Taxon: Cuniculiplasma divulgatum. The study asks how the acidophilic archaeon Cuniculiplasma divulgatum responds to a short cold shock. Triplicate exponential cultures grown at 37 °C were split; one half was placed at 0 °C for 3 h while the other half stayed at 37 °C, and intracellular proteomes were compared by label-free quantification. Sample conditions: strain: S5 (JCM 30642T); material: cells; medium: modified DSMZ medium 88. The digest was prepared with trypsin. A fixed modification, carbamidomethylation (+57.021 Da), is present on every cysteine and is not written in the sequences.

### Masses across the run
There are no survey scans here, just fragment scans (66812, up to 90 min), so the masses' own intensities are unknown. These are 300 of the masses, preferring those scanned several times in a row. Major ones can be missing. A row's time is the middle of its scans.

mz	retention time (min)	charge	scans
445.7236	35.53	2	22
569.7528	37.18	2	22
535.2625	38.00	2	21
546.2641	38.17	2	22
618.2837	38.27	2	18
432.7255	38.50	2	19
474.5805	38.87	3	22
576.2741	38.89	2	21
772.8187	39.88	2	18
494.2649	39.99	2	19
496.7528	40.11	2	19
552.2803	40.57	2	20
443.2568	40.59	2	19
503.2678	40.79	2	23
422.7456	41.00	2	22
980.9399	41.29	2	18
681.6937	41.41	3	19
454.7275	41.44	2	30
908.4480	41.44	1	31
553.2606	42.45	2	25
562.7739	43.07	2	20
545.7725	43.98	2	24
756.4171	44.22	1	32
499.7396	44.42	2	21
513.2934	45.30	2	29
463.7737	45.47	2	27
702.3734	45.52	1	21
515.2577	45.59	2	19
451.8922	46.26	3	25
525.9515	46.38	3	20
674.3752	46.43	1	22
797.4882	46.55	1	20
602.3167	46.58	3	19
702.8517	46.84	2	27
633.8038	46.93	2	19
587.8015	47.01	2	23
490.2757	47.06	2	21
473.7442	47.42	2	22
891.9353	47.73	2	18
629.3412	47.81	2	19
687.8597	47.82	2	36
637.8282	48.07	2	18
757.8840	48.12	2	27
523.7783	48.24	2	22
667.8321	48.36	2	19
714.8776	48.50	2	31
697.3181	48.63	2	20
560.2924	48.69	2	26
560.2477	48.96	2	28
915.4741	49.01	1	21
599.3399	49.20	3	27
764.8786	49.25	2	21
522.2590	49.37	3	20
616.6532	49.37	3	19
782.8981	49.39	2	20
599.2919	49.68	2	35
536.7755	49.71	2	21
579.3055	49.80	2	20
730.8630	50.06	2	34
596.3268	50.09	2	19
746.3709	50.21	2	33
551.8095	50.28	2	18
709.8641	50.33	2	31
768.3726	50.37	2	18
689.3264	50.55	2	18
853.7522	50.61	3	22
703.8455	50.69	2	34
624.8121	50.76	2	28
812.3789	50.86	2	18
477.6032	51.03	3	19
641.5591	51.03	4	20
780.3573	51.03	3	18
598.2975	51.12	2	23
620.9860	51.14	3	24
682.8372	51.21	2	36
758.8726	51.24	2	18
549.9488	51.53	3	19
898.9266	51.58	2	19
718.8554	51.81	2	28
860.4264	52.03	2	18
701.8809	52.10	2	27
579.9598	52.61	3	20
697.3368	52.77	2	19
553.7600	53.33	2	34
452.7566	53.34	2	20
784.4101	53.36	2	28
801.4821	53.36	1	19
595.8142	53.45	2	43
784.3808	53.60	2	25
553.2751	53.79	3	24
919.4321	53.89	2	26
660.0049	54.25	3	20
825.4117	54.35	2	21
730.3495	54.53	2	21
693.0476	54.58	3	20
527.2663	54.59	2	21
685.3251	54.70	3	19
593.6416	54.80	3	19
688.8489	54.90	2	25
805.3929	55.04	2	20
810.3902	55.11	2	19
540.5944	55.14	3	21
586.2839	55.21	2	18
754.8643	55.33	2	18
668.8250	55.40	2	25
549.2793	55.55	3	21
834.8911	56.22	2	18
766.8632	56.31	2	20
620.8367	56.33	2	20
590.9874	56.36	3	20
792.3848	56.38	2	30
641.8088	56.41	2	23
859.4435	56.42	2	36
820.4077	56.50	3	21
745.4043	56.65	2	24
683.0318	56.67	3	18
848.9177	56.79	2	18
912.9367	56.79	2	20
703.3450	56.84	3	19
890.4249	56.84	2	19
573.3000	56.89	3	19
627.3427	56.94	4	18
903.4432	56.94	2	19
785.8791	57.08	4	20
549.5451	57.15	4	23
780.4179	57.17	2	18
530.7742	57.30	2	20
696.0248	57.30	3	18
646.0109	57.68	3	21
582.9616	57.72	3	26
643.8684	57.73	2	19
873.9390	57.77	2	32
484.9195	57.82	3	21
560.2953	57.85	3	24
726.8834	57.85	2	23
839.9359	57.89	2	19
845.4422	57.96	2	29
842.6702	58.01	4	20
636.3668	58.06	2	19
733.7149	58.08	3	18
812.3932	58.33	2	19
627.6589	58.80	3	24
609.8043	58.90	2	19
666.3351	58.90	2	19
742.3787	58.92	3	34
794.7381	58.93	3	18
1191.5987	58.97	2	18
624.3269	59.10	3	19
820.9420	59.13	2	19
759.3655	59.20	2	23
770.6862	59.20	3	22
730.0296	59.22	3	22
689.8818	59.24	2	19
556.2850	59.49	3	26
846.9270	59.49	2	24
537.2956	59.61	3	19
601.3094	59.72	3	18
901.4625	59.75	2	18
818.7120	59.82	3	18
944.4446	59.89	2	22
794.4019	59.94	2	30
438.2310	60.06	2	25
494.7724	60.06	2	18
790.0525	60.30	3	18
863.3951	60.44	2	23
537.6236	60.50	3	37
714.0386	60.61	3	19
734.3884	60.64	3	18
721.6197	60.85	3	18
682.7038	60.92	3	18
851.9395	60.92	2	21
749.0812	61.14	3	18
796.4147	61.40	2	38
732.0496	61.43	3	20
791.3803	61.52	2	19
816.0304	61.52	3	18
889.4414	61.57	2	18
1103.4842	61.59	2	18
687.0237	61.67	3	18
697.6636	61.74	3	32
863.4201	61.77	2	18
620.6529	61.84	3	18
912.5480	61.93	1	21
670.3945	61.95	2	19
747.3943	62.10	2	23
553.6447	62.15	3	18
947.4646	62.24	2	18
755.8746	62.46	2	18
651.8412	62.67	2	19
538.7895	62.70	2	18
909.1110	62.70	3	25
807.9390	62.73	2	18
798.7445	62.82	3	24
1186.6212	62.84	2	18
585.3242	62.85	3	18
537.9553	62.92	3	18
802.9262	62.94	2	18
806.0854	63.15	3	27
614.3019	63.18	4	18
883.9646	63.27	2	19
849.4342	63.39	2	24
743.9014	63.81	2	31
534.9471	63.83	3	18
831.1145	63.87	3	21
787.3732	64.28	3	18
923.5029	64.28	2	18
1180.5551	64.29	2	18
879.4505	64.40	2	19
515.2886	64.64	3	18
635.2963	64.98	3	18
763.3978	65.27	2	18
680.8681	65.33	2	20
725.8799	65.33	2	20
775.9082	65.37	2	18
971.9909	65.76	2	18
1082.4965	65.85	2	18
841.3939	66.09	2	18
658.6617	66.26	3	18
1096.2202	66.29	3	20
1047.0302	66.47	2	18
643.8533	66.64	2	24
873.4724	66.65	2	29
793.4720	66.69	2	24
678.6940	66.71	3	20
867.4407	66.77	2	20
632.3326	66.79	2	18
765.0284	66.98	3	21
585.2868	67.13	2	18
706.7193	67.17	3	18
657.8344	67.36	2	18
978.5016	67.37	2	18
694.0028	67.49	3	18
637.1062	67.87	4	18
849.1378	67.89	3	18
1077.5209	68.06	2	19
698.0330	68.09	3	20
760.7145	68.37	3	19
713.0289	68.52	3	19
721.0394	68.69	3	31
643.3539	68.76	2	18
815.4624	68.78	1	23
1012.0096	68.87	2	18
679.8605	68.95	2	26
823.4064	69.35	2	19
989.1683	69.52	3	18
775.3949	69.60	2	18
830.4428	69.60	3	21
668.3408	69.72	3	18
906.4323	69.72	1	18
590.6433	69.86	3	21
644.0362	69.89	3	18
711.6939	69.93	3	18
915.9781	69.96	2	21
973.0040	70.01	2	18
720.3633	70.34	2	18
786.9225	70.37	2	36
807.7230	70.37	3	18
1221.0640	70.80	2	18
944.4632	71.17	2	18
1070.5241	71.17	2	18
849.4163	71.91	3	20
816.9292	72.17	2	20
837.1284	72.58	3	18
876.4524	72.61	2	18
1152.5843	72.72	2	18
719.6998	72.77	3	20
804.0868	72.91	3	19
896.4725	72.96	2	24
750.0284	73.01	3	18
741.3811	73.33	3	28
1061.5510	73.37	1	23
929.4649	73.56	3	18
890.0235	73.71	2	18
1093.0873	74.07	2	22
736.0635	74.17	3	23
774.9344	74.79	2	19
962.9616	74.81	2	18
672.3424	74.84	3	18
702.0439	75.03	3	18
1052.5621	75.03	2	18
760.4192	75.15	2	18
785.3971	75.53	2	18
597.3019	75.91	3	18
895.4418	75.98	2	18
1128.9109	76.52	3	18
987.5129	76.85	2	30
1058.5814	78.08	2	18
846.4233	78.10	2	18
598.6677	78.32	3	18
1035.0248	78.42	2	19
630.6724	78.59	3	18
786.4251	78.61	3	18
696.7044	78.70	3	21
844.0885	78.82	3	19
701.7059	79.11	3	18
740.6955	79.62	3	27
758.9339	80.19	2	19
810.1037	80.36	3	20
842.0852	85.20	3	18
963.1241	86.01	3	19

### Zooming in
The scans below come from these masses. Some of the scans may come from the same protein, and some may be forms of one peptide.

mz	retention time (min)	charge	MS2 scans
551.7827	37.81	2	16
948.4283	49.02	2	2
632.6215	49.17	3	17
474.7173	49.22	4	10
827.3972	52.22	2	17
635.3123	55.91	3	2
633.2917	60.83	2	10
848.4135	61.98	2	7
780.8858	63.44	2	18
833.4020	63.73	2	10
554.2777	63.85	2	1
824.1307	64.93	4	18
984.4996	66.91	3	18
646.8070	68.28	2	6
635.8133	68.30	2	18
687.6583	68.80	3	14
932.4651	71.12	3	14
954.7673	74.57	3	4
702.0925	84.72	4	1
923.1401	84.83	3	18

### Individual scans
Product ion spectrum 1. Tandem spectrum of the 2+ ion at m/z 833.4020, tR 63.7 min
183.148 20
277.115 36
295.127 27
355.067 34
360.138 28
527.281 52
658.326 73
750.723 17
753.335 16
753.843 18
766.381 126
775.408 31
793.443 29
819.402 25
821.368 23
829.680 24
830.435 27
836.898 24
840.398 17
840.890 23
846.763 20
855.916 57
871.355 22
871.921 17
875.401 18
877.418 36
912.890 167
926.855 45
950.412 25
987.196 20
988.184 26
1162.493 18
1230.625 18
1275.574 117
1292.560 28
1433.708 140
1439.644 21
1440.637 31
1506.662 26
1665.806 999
Potential peptides:
* LLFDNLESDDLESR (prob. 90%)
Source protein: Alcohol dehydrogenase, class IV (CSP5_0800, A0A1N5U5P6)
Ion assignments: 1665.806: precursor | 1440.637: y12 iso1 | 1292.560: y11 | 950.412: y8 | 821.368: y7 | 1439.644: y12

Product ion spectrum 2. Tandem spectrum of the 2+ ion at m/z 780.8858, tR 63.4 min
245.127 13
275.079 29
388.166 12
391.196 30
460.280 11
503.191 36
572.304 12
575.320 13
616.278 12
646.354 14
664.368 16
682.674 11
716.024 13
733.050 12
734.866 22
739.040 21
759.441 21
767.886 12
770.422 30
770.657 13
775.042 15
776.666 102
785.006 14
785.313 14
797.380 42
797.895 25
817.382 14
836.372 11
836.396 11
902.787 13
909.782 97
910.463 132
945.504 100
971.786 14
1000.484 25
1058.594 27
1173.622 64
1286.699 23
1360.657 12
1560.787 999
Potential peptides:
* NCLDIGEIADATIR (prob. 99%)
Source protein: Translation initiation factor aIF2 subunit alpha (CSP5_1537, A0A1N5VWN5)
Ion assignments: 945.504: y9 | 1173.622: y11 | 503.191: b4 | 275.079: b2 | 1058.594: y10 | 1286.699: y12 | 759.441: y7 | 646.354: y6 | 785.313: b7-17 | 575.320: y5 | 388.166: b3 | 616.278: b5 | 460.280: y4

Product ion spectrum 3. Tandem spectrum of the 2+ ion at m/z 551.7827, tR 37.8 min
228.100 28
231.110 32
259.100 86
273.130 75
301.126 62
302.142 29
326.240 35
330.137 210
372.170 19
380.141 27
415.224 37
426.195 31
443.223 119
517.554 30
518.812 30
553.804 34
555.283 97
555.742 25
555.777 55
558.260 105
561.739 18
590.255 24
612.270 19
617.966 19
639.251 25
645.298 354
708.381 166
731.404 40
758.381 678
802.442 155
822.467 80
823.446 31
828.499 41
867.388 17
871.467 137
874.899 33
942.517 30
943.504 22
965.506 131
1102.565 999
Potential peptides:
* HYAAGTLVDR (prob. 90%)
Source protein: Phosphoribosylaminoimidazole-succinocarboxamide synthase (purC, A0A1N5UW27)
Ion assignments: 1102.565: precursor | 802.442: y8 | 965.506: y9 | 301.126: b2 | 731.404: y7 | 372.170: b3

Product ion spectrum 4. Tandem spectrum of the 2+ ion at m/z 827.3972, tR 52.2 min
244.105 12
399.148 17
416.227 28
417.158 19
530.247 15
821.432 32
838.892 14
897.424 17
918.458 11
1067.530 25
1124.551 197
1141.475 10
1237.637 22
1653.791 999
Potential peptides:
* EASEIGGLTEEEVYK (prob. 90%)
Source protein: Phosphoribosylaminoimidazole-succinocarboxamide synthase (purC, A0A1N5UW27)
Ion assignments: 1653.791: precursor | 1124.551: y10 | 1067.530: y9 | 1237.637: y11 | 897.424: y7 | 530.247: b5

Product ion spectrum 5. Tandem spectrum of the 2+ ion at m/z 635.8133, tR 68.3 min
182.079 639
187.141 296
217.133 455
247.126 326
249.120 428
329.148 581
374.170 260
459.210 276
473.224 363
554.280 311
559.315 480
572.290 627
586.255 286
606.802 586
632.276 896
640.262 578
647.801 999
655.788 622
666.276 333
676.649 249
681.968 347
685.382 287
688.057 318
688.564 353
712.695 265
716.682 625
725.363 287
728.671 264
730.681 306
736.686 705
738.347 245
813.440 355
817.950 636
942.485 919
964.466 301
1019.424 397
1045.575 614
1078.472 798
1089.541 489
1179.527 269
Potential peptides:
* LTEEVLQEFY (prob. 99%)
Source protein: 2-oxoacid ferredoxin oxidoreductase subunit beta (CPM_0253, A0A1N5SMA6)
Ion assignments: 942.485: b8 | 182.079: y1 | 572.290: b5 | 329.148: y2 | 1089.541: b9 | 473.224: b4 | 813.440: b7 | 554.280: b5-18 | 187.141: a2 | 685.382: b6 | 586.255: y4 | 459.210: internal TEEV

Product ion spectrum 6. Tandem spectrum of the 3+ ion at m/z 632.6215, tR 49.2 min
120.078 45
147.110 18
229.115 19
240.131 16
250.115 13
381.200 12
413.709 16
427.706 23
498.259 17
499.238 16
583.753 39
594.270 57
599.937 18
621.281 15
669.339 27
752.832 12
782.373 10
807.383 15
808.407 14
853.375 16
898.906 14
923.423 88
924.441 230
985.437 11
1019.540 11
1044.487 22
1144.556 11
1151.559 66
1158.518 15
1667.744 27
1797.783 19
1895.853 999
Potential peptides:
* VEDEKHDPTDFMAAYK (prob. 90%)
Source protein: 2-oxoacid ferredoxin oxidoreductase subunit beta (CPM_0253, A0A1N5SMA6)
Ion assignments: 1895.853: precursor | 583.753: b10(2+) | 1667.744: y14 | 229.115: b2 | 147.110: y1 | 853.375: b7 | 1158.518: y10 | 898.906: y15(2+)

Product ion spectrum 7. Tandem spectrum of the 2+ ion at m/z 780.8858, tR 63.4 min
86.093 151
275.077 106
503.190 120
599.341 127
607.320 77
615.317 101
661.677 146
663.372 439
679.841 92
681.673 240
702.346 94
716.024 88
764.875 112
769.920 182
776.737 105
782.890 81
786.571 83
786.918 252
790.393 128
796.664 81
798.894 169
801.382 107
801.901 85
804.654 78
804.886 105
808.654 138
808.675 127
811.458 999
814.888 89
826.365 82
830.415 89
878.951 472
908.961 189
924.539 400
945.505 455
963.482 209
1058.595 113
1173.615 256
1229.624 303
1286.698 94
Same precursor as scan 2 and at about the same time. Shared peaks include scan 2's b2, b4, y9, y10, y11 and y12.
Potential peptides:
* NCLDIGEIADATIR (prob. 90%)
Source protein: Translation initiation factor aIF2 subunit alpha (CSP5_1537, A0A1N5VWN5)
Ion assignments: 945.505: y9 | 1173.615: y11 | 503.190: b4 | 1058.595: y10 | 275.077: b2 | 1286.698: y12

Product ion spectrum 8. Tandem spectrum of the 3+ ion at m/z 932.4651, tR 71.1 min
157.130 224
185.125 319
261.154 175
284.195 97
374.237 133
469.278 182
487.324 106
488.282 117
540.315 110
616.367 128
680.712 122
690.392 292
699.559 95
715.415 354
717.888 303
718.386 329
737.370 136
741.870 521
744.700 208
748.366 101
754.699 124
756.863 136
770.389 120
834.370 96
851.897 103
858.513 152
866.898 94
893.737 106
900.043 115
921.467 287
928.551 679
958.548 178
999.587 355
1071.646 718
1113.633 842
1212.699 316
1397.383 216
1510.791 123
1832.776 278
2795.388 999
Potential peptides:
* NPDITYIVSDNQIFGLTTGQASPTSR (prob. 60%)
Source protein: 2-oxoacid ferredoxin oxidoreductase subunit beta (CPM_0253, A0A1N5SMA6), if the peptide is right
Ion assignments: 2795.388: precursor | 718.386: y14(2+)

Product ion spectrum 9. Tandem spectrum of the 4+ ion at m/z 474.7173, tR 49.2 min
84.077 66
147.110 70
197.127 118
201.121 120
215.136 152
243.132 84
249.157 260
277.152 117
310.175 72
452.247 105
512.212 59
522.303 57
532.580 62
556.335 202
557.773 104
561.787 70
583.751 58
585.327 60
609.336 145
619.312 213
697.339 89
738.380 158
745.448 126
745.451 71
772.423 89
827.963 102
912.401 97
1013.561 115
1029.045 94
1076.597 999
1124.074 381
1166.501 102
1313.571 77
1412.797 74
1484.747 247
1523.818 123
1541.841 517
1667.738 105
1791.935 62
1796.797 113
Same neutral mass as scan 6, at another charge and at about the same time. Shared peaks include scan 6's b10(2+), y1 and y14.
Potential peptides:
* VEDEKHDPTDFMAAYK (prob. 90%)
Source protein: 2-oxoacid ferredoxin oxidoreductase subunit beta (CPM_0253, A0A1N5SMA6)
Ion assignments: 201.121: a2 | 1796.797: y15 | 1667.738: y14 | 452.247: y4 | 1166.501: b10 | 1313.571: b11 | 310.175: y2 | 147.110: y1 | 583.751: b10(2+)

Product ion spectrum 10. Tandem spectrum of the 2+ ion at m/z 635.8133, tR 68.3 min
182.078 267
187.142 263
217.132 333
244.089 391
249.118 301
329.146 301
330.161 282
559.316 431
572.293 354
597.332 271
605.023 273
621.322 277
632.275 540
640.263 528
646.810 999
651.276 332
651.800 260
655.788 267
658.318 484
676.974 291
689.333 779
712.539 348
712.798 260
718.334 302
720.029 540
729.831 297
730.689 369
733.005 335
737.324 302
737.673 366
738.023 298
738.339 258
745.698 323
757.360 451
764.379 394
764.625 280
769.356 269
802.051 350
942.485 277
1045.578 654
Same precursor as scan 5 and at about the same time. Recurring here: scan 5's b5, b8, y1 and y2.
Potential peptides:
* LTEEVLQEFY (prob. 90%)
Source protein: 2-oxoacid ferredoxin oxidoreductase subunit beta (CPM_0253, A0A1N5SMA6)
Ion assignments: 572.293: b5 | 329.146: y2 | 942.485: b8 | 182.078: y1 | 187.142: a2

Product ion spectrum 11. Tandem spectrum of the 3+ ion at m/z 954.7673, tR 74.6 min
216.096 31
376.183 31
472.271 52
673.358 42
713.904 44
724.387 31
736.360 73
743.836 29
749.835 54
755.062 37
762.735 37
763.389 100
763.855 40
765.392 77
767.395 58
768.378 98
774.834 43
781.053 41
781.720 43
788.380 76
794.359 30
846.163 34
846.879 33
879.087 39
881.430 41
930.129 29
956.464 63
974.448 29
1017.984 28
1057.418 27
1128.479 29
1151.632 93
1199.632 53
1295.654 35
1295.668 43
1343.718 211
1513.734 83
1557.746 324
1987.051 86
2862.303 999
Potential peptides:
* ADEWGDKIPIGIFYEANDMTYEER (prob. 60%)
Source protein: 2-oxoacid ferredoxin oxidoreductase subunit beta (CPM_0253, A0A1N5SMA6), if the peptide is right
Ion assignments: 2862.303: precursor | 1295.668: b12 | 1128.479: y9 | 974.448: y16(2+) | 1017.984: b18(2+) | 1057.418: y8

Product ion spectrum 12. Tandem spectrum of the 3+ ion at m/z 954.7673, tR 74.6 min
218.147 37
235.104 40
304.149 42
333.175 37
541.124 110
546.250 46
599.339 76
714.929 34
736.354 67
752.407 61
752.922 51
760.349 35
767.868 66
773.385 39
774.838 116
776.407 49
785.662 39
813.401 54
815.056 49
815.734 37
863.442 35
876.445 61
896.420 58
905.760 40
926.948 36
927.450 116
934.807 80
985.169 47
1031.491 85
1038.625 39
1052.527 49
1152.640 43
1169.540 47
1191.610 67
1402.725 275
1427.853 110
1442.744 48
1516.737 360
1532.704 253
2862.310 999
Potential peptides:
* ADEWGDKIPIGIFYEANDMTYEER (prob. 60%)
Source protein: 2-oxoacid ferredoxin oxidoreductase subunit beta (CPM_0253, A0A1N5SMA6), if the peptide is right
Ion assignments: 2862.310: precursor | 1442.744: b13

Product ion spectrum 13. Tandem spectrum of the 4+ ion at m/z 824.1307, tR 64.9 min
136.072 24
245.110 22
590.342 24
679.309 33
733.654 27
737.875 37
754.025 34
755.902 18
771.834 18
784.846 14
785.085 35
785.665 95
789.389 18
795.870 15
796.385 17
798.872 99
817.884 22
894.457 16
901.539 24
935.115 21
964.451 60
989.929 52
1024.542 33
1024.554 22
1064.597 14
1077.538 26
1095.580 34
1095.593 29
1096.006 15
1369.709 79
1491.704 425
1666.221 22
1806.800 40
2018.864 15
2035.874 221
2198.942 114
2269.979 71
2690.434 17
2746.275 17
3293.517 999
Potential peptides:
* WANPELTVIAYGGDGDGFNEGTQHFYHAAR (prob. 60%)
Source protein: 2-oxoacid ferredoxin oxidoreductase subunit beta (CPM_0253, A0A1N5SMA6), if the peptide is right
Ion assignments: 3293.517: precursor | 2035.874: y19 | 2198.942: y20 | 2269.979: y21 | 989.929: y18(2+) | 1806.800: y16 | 1095.580: b10 | 1024.542: b9 | 733.654: y20(3+) | 817.884: y14(2+) | 2018.864: y19-17

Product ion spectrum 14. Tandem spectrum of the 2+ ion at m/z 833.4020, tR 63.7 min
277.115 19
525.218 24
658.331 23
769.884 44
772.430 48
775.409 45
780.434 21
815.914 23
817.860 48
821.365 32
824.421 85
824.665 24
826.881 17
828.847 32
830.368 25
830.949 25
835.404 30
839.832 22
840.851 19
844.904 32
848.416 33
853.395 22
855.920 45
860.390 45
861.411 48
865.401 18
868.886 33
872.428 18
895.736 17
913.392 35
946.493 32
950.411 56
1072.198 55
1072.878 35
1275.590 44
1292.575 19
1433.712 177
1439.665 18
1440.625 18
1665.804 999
The same precursor as scan 1 and at about the same time. The peaks in common include that scan's y7, y8 and y11.
Potential peptides:
* LLFDNLESDDLESR (prob. 90%)
Source protein: Alcohol dehydrogenase, class IV (CSP5_0800, A0A1N5U5P6)
Ion assignments: 1665.804: precursor | 950.411: y8 | 1275.590: b11 | 821.365: y7 | 1292.575: y11

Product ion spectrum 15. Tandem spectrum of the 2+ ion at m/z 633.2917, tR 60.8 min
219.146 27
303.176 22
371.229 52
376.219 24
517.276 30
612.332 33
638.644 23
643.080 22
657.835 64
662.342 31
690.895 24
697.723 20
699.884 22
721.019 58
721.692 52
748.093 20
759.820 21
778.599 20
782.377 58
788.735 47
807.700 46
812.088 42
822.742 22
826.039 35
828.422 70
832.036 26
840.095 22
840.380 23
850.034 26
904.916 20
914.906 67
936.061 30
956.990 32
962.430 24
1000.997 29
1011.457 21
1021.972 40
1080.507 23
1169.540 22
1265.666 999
Potential peptides:
* KDAEAWFNER (prob. 30%)
Ion assignments: 962.430: b8

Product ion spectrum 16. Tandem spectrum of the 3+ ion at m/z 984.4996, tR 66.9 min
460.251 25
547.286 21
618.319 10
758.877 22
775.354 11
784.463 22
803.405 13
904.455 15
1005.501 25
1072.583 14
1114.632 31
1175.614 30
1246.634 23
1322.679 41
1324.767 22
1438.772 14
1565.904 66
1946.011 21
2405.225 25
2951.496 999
Potential peptides:
* RNPDITYIVSDNQIFGLTTGQASPTSR (prob. 90%)
Source protein: 2-oxoacid ferredoxin oxidoreductase subunit beta (CPM_0253, A0A1N5SMA6)
Ion assignments: 2951.496: precursor | 1322.679: y13 | 1175.614: y12 | 2405.225: b22 | 1005.501: y10 | 460.251: y4 | 1246.634: b23(2+) | 758.877: b13(2+) | 547.286: y5 | 904.455: y9 | 1072.583: b9 | 803.405: y8 | 618.319: y6

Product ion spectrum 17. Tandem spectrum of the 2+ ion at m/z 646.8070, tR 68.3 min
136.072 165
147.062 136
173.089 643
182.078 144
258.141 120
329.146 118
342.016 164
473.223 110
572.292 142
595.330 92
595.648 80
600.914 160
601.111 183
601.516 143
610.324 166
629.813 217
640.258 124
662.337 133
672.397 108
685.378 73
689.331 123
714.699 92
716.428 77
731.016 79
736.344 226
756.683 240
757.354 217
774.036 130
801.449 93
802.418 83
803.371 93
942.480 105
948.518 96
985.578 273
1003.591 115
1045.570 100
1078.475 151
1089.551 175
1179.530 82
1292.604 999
Potential peptides:
* LTEEVLQEFY with a sodium ion in place of a proton (+21.982 Da); the site is not settled (prob. 40%)
Source protein: 2-oxoacid ferredoxin oxidoreductase subunit beta (CPM_0253, A0A1N5SMA6), if the peptide is right
Ion assignments: 1292.604: precursor | 1078.475: y8 | 182.078: y1 | 572.292: b5 | 329.146: y2 | 473.223: b4 | 803.371: y6-17 | 1179.530: y9 | 685.378: b6

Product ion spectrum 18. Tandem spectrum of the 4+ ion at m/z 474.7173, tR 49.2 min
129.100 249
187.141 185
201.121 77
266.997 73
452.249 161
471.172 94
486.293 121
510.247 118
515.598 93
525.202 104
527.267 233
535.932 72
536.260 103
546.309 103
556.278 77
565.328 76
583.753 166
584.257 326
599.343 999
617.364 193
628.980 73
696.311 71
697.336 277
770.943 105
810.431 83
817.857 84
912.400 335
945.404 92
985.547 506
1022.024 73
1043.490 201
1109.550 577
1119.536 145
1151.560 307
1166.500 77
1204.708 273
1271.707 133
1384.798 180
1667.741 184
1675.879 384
The same precursor as scan 9 and at about the same time. Recurring here: that scan's b10, b10(2+), y4 and y14.
Potential peptides:
* VEDEKHDPTDFMAAYK (prob. 90%)
Source protein: 2-oxoacid ferredoxin oxidoreductase subunit beta (CPM_0253, A0A1N5SMA6)
Ion assignments: 584.257: b5-17 | 1043.490: y9 | 1667.741: y14 | 583.753: b10(2+) | 452.249: y4 | 201.121: a2 | 1166.500: b10

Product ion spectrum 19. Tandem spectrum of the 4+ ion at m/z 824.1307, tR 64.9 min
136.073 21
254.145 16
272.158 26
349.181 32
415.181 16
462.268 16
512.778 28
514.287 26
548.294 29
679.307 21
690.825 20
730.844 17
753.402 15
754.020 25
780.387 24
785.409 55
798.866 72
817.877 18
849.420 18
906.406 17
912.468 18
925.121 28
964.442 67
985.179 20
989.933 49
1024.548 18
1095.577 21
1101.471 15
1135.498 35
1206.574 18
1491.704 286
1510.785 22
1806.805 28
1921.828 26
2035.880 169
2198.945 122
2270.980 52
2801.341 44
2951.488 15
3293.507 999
Potential peptides:
* WANPELTVIAYGGDGDGFNEGTQHFYHAAR (prob. 60%)
Source protein: 2-oxoacid ferredoxin oxidoreductase subunit beta (CPM_0253, A0A1N5SMA6), if the peptide is right
Ion assignments: 3293.507: precursor | 2035.880: y19 | 2198.945: y20 | 989.933: y18(2+) | 1135.498: y21(2+) | 1806.805: y16 | 1921.828: y17 | 679.307: y19(3+) | 1095.577: b10 | 817.877: y14(2+) | 1024.548: b9

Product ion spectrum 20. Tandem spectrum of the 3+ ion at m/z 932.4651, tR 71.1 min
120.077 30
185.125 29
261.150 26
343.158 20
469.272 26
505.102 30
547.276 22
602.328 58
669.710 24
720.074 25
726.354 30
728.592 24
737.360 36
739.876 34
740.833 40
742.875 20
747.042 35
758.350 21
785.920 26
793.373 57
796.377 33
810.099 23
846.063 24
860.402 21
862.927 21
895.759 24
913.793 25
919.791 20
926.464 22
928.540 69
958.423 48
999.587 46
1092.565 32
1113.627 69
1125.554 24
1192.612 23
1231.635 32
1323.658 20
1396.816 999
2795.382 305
Potential peptides:
* NPDITYIVSDNQIFGLTTGQASPTSR (prob. 60%)
* VAKQKVYHGQQYSSEIEMQTVDNL (prob. 5%)
Source protein: 2-oxoacid ferredoxin oxidoreductase subunit beta (CPM_0253, A0A1N5SMA6), if the peptide is right
Ion assignments (first sequence): 2795.382: precursor | 547.276: y5 | 926.464: precursor-18(3+)

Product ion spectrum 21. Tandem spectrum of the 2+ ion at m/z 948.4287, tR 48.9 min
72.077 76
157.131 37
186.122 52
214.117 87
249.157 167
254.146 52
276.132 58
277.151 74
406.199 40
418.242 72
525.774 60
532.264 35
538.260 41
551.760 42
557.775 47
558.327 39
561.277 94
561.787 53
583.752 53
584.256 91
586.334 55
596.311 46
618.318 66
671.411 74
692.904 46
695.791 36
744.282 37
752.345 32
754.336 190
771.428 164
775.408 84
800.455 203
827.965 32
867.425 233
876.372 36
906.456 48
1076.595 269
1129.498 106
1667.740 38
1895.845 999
Potential peptides:
* VEDEKHDPTDFMAAYK (prob. 60%)
Source protein: 2-oxoacid ferredoxin oxidoreductase subunit beta (CPM_0253, A0A1N5SMA6), if the peptide is right
Ion assignments: 1895.845: precursor | 584.256: b5-17 | 583.752: b10(2+) | 1667.740: y14

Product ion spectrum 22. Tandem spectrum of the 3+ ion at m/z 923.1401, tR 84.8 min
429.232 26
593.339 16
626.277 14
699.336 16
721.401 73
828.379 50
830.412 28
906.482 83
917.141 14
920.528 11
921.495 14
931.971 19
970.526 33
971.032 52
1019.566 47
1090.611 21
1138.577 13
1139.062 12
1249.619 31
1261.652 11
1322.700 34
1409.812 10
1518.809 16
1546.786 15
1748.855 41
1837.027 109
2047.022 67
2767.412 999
Potential peptides:
* TTPDGNIEPPINPVTMALNAGATFVAR (prob. 90%)
Source protein: 2-oxoacid ferredoxin oxidoreductase subunit beta (CPM_0253, A0A1N5SMA6)
Ion assignments: 2767.412: precursor | 906.482: y9 | 721.401: y7 | 2047.022: b20 | 971.032: y19(2+) iso1 | 828.379: b8 | 1019.566: y10 | 1748.855: b17 | 1322.700: y13 | 970.526: y19(2+) | 1249.619: b12 | 1090.611: y11 | 1518.809: y15 | 593.339: y5 | 699.336: b7 | 1546.786: b15 | 917.141: precursor-18(3+) | 626.277: internal PDGNIE

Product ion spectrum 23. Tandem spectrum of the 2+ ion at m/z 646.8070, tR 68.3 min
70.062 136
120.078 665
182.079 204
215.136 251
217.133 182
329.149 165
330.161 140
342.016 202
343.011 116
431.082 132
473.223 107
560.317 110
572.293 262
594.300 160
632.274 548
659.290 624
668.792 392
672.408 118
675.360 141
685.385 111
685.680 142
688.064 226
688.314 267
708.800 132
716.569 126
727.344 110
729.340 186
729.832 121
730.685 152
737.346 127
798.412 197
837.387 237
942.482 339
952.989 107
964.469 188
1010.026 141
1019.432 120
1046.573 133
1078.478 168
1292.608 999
Compared with scan 5, this peptide measures about 21.99 Da heavier. Shared peaks include scan 5's b4, b5, b6, y1 and y2. Shifted by that mass: that scan's b8 to 964.469.
Potential peptides:
* LTEEVLQEFY plus a sodium ion in place of a proton (+21.982 Da), site not determined (prob. 90%)
Source protein: 2-oxoacid ferredoxin oxidoreductase subunit beta (CPM_0253, A0A1N5SMA6)
Ion assignments: 1292.608: precursor | 120.078: imm(F) | 572.293: b5 | 215.136: b2 | 182.079: y1 | 964.469: b8 | 1078.478: y8 | 329.149: y2 | 685.385: b6 | 473.223: b4

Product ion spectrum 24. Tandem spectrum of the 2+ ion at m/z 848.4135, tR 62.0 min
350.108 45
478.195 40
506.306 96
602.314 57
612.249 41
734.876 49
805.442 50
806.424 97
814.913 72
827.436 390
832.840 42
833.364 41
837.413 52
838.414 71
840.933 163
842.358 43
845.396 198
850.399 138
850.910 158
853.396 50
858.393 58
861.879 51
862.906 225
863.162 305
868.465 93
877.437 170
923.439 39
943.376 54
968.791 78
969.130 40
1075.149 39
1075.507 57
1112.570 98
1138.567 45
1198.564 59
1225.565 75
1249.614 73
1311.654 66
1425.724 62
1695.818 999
Potential peptides:
* TTPDGNIEPPINPVTM (prob. 60%)
Source protein: 2-oxoacid ferredoxin oxidoreductase subunit beta (CPM_0253, A0A1N5SMA6), if the peptide is right
Ion assignments: 1695.818: precursor | 868.465: y8 | 1249.614: b12

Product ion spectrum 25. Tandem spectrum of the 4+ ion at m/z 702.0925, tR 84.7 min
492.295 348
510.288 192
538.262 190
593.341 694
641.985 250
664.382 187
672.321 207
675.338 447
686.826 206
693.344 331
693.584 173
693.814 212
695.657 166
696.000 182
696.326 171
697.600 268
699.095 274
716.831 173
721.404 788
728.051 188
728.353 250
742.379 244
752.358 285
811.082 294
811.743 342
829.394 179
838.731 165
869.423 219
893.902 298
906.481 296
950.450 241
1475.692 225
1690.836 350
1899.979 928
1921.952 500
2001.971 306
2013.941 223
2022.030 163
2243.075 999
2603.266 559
Potential peptides:
* TTPDGNIEPPINPVTMALNAGATFVAR and a calcium ion in place of two protons (+37.947 Da), position not fixed by the fragments (prob. 40%)
Source protein: 2-oxoacid ferredoxin oxidoreductase subunit beta (CPM_0253, A0A1N5SMA6), if the peptide is right
Ion assignments: 721.404: y7 | 593.341: y5 | 2603.266: y25 | 492.295: y4 | 906.481: y9 | 697.600: precursor-18(4+) | 2013.941: b19 | 510.288: y10(2+) | 664.382: y6

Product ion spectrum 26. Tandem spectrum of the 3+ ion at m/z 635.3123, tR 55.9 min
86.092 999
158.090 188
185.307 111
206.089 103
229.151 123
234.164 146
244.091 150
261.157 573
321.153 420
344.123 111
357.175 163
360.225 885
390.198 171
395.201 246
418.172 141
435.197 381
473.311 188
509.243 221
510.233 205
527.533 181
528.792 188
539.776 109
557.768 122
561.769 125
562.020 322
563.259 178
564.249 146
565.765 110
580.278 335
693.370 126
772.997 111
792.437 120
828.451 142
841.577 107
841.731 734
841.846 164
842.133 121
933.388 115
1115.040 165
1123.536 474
Potential peptides:
* DVYDNGNTLIFKFSDR (prob. 45%)
Source protein: Phosphoribosylaminoimidazole-succinocarboxamide synthase (purC, A0A1N5UW27), if the peptide is right
Ion assignments: 158.090: y1-17

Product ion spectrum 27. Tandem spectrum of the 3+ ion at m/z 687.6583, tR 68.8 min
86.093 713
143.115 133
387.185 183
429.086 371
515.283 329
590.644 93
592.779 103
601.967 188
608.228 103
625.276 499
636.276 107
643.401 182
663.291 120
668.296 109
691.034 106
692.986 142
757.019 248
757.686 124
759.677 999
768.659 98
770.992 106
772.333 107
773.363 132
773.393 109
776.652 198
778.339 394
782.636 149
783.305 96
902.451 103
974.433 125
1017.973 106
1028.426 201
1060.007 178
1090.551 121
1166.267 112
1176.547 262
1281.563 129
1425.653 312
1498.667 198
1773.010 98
Potential peptides:
* IPIGIFYEANDMTYEER (prob. 60%)
Source protein: 2-oxoacid ferredoxin oxidoreductase subunit beta (CPM_0253, A0A1N5SMA6), if the peptide is right
Ion assignments: 974.433: y16(2+)

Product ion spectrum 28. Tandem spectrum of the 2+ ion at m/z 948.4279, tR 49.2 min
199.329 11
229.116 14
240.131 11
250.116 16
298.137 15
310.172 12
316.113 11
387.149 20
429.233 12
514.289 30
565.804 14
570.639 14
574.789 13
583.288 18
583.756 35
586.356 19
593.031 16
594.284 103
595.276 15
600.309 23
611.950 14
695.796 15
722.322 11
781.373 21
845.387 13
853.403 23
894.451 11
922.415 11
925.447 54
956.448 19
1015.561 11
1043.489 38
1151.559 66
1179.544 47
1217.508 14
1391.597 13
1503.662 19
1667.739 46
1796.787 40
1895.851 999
Same neutral mass as scan 9, at another charge and at about the same time. Shared peaks include scan 9's b10(2+), y2, y14 and y15.
Potential peptides:
* VEDEKHDPTDFMAAYK (prob. 90%)
Source protein: 2-oxoacid ferredoxin oxidoreductase subunit beta (CPM_0253, A0A1N5SMA6)
Ion assignments: 1895.851: precursor | 1667.739: y14 | 1796.787: y15 | 1043.489: y9 | 583.756: b10(2+) | 583.288: y5 | 229.116: b2 | 845.387: y7 | 310.172: y2

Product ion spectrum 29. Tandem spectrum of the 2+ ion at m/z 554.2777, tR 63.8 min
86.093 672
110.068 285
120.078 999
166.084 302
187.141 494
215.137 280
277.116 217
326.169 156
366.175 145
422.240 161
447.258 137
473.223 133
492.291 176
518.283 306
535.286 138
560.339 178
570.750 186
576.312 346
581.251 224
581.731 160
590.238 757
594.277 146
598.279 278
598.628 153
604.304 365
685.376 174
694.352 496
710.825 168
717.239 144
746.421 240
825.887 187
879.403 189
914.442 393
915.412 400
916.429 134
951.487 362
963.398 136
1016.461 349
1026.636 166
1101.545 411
Against scan 23, this peptide measures about 185.06 Da lighter. Shared peaks include scan 23's b2, b4 and b6.
Potential peptides:
* LTEEVLQEF (prob. 65%)
Source protein: 2-oxoacid ferredoxin oxidoreductase subunit beta (CPM_0253, A0A1N5SMA6), if the peptide is right
Ion assignments: 120.078: imm(F) | 86.093: imm(L/I) | 187.141: a2 | 166.084: y1 | 215.137: b2 | 277.116: y2-18 | 685.376: b6 | 326.169: b3-18 | 473.223: b4

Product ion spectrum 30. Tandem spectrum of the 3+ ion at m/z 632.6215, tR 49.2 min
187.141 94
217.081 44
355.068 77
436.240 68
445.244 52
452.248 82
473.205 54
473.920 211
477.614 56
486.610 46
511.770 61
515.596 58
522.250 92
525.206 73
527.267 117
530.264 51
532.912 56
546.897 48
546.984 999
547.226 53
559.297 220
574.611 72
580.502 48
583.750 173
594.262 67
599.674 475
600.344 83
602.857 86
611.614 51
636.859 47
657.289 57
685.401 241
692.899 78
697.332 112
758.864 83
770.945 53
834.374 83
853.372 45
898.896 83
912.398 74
The same precursor as scan 6 and at about the same time. Recurring here: scan 6's b7, b10(2+) and y15(2+).
Potential peptides:
* VEDEKHDPTDFMAAYK (prob. 90%)
Source protein: 2-oxoacid ferredoxin oxidoreductase subunit beta (CPM_0253, A0A1N5SMA6)
Ion assignments: 583.750: b10(2+) | 522.250: y9(2+) | 834.374: y14(2+) | 898.896: y15(2+) | 452.248: y4 | 657.289: b11(2+) | 853.372: b7

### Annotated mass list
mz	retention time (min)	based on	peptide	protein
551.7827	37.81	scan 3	HYAAGTLVDR	purC
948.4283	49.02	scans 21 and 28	VEDEKHDPTDFMAAYK	2-oxoacid ferredoxin oxidoreductase subunit beta (A0A1N5SMA6)
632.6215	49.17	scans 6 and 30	VEDEKHDPTDFMAAYK	2-oxoacid ferredoxin oxidoreductase subunit beta (A0A1N5SMA6)
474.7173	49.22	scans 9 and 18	VEDEKHDPTDFMAAYK	2-oxoacid ferredoxin oxidoreductase subunit beta (A0A1N5SMA6)
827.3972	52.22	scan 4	EASEIGGLTEEEVYK	purC
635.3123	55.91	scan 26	DVYDNGNTLIFKFSDR (only a guess)	purC, if the peptide is right
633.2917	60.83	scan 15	KDAEAWFNER (only a guess)	-
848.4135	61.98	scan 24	TTPDGNIEPPINPVTM (uncertain)	2-oxoacid ferredoxin oxidoreductase subunit beta (A0A1N5SMA6), if the peptide is right
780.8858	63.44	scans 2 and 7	NCLDIGEIADATIR	Translation initiation factor aIF2 subunit alpha (A0A1N5VWN5)
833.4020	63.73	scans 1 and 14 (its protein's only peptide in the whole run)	LLFDNLESDDLESR	Alcohol dehydrogenase, class IV (A0A1N5U5P6) (rests on one peptide)
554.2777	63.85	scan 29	LTEEVLQEF (uncertain)	2-oxoacid ferredoxin oxidoreductase subunit beta (A0A1N5SMA6), if the peptide is right
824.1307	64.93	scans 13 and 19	WANPELTVIAYGGDGDGFNEGTQHFYHAAR (uncertain)	2-oxoacid ferredoxin oxidoreductase subunit beta (A0A1N5SMA6), if the peptide is right
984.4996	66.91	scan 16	RNPDITYIVSDNQIFGLTTGQASPTSR	2-oxoacid ferredoxin oxidoreductase subunit beta (A0A1N5SMA6)
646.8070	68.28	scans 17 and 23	LTEEVLQEFY, carrying a sodium ion in place of a proton (+21.982 Da) at an undetermined site	2-oxoacid ferredoxin oxidoreductase subunit beta (A0A1N5SMA6)
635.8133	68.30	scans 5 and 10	LTEEVLQEFY	2-oxoacid ferredoxin oxidoreductase subunit beta (A0A1N5SMA6)
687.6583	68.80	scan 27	IPIGIFYEANDMTYEER (uncertain)	2-oxoacid ferredoxin oxidoreductase subunit beta (A0A1N5SMA6), if the peptide is right
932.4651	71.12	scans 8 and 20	NPDITYIVSDNQIFGLTTGQASPTSR (uncertain)	2-oxoacid ferredoxin oxidoreductase subunit beta (A0A1N5SMA6), if the peptide is right
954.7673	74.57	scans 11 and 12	ADEWGDKIPIGIFYEANDMTYEER (uncertain)	2-oxoacid ferredoxin oxidoreductase subunit beta (A0A1N5SMA6), if the peptide is right
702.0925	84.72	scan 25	TTPDGNIEPPINPVTMALNAGATFVAR plus a calcium ion in place of two protons (+37.947 Da), site not determined (only a guess)	2-oxoacid ferredoxin oxidoreductase subunit beta (A0A1N5SMA6), if the peptide is right
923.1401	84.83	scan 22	TTPDGNIEPPINPVTMALNAGATFVAR	2-oxoacid ferredoxin oxidoreductase subunit beta (A0A1N5SMA6)

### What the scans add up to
- Scans 3 and 4: 2 peptides of Phosphoribosylaminoimidazole-succinocarboxamide synthase (purC, A0A1N5UW27). These scans cover residues 104-113 and 158-172 of its 296 residues. Scan 26 may belong here too.
- Scans 5, 6, 9, 10, 16, 18, 22, 23, 28 and 30: 4 peptides of 2-oxoacid ferredoxin oxidoreductase subunit beta (CPM_0253, A0A1N5SMA6). These scans cover residues 109-135, 142-168, 218-233 and 274-283 of its 283 residues. Scans 8, 11, 12, 13, 17, 19, 20, 21, 24, 25, 27 and 29 may belong here too.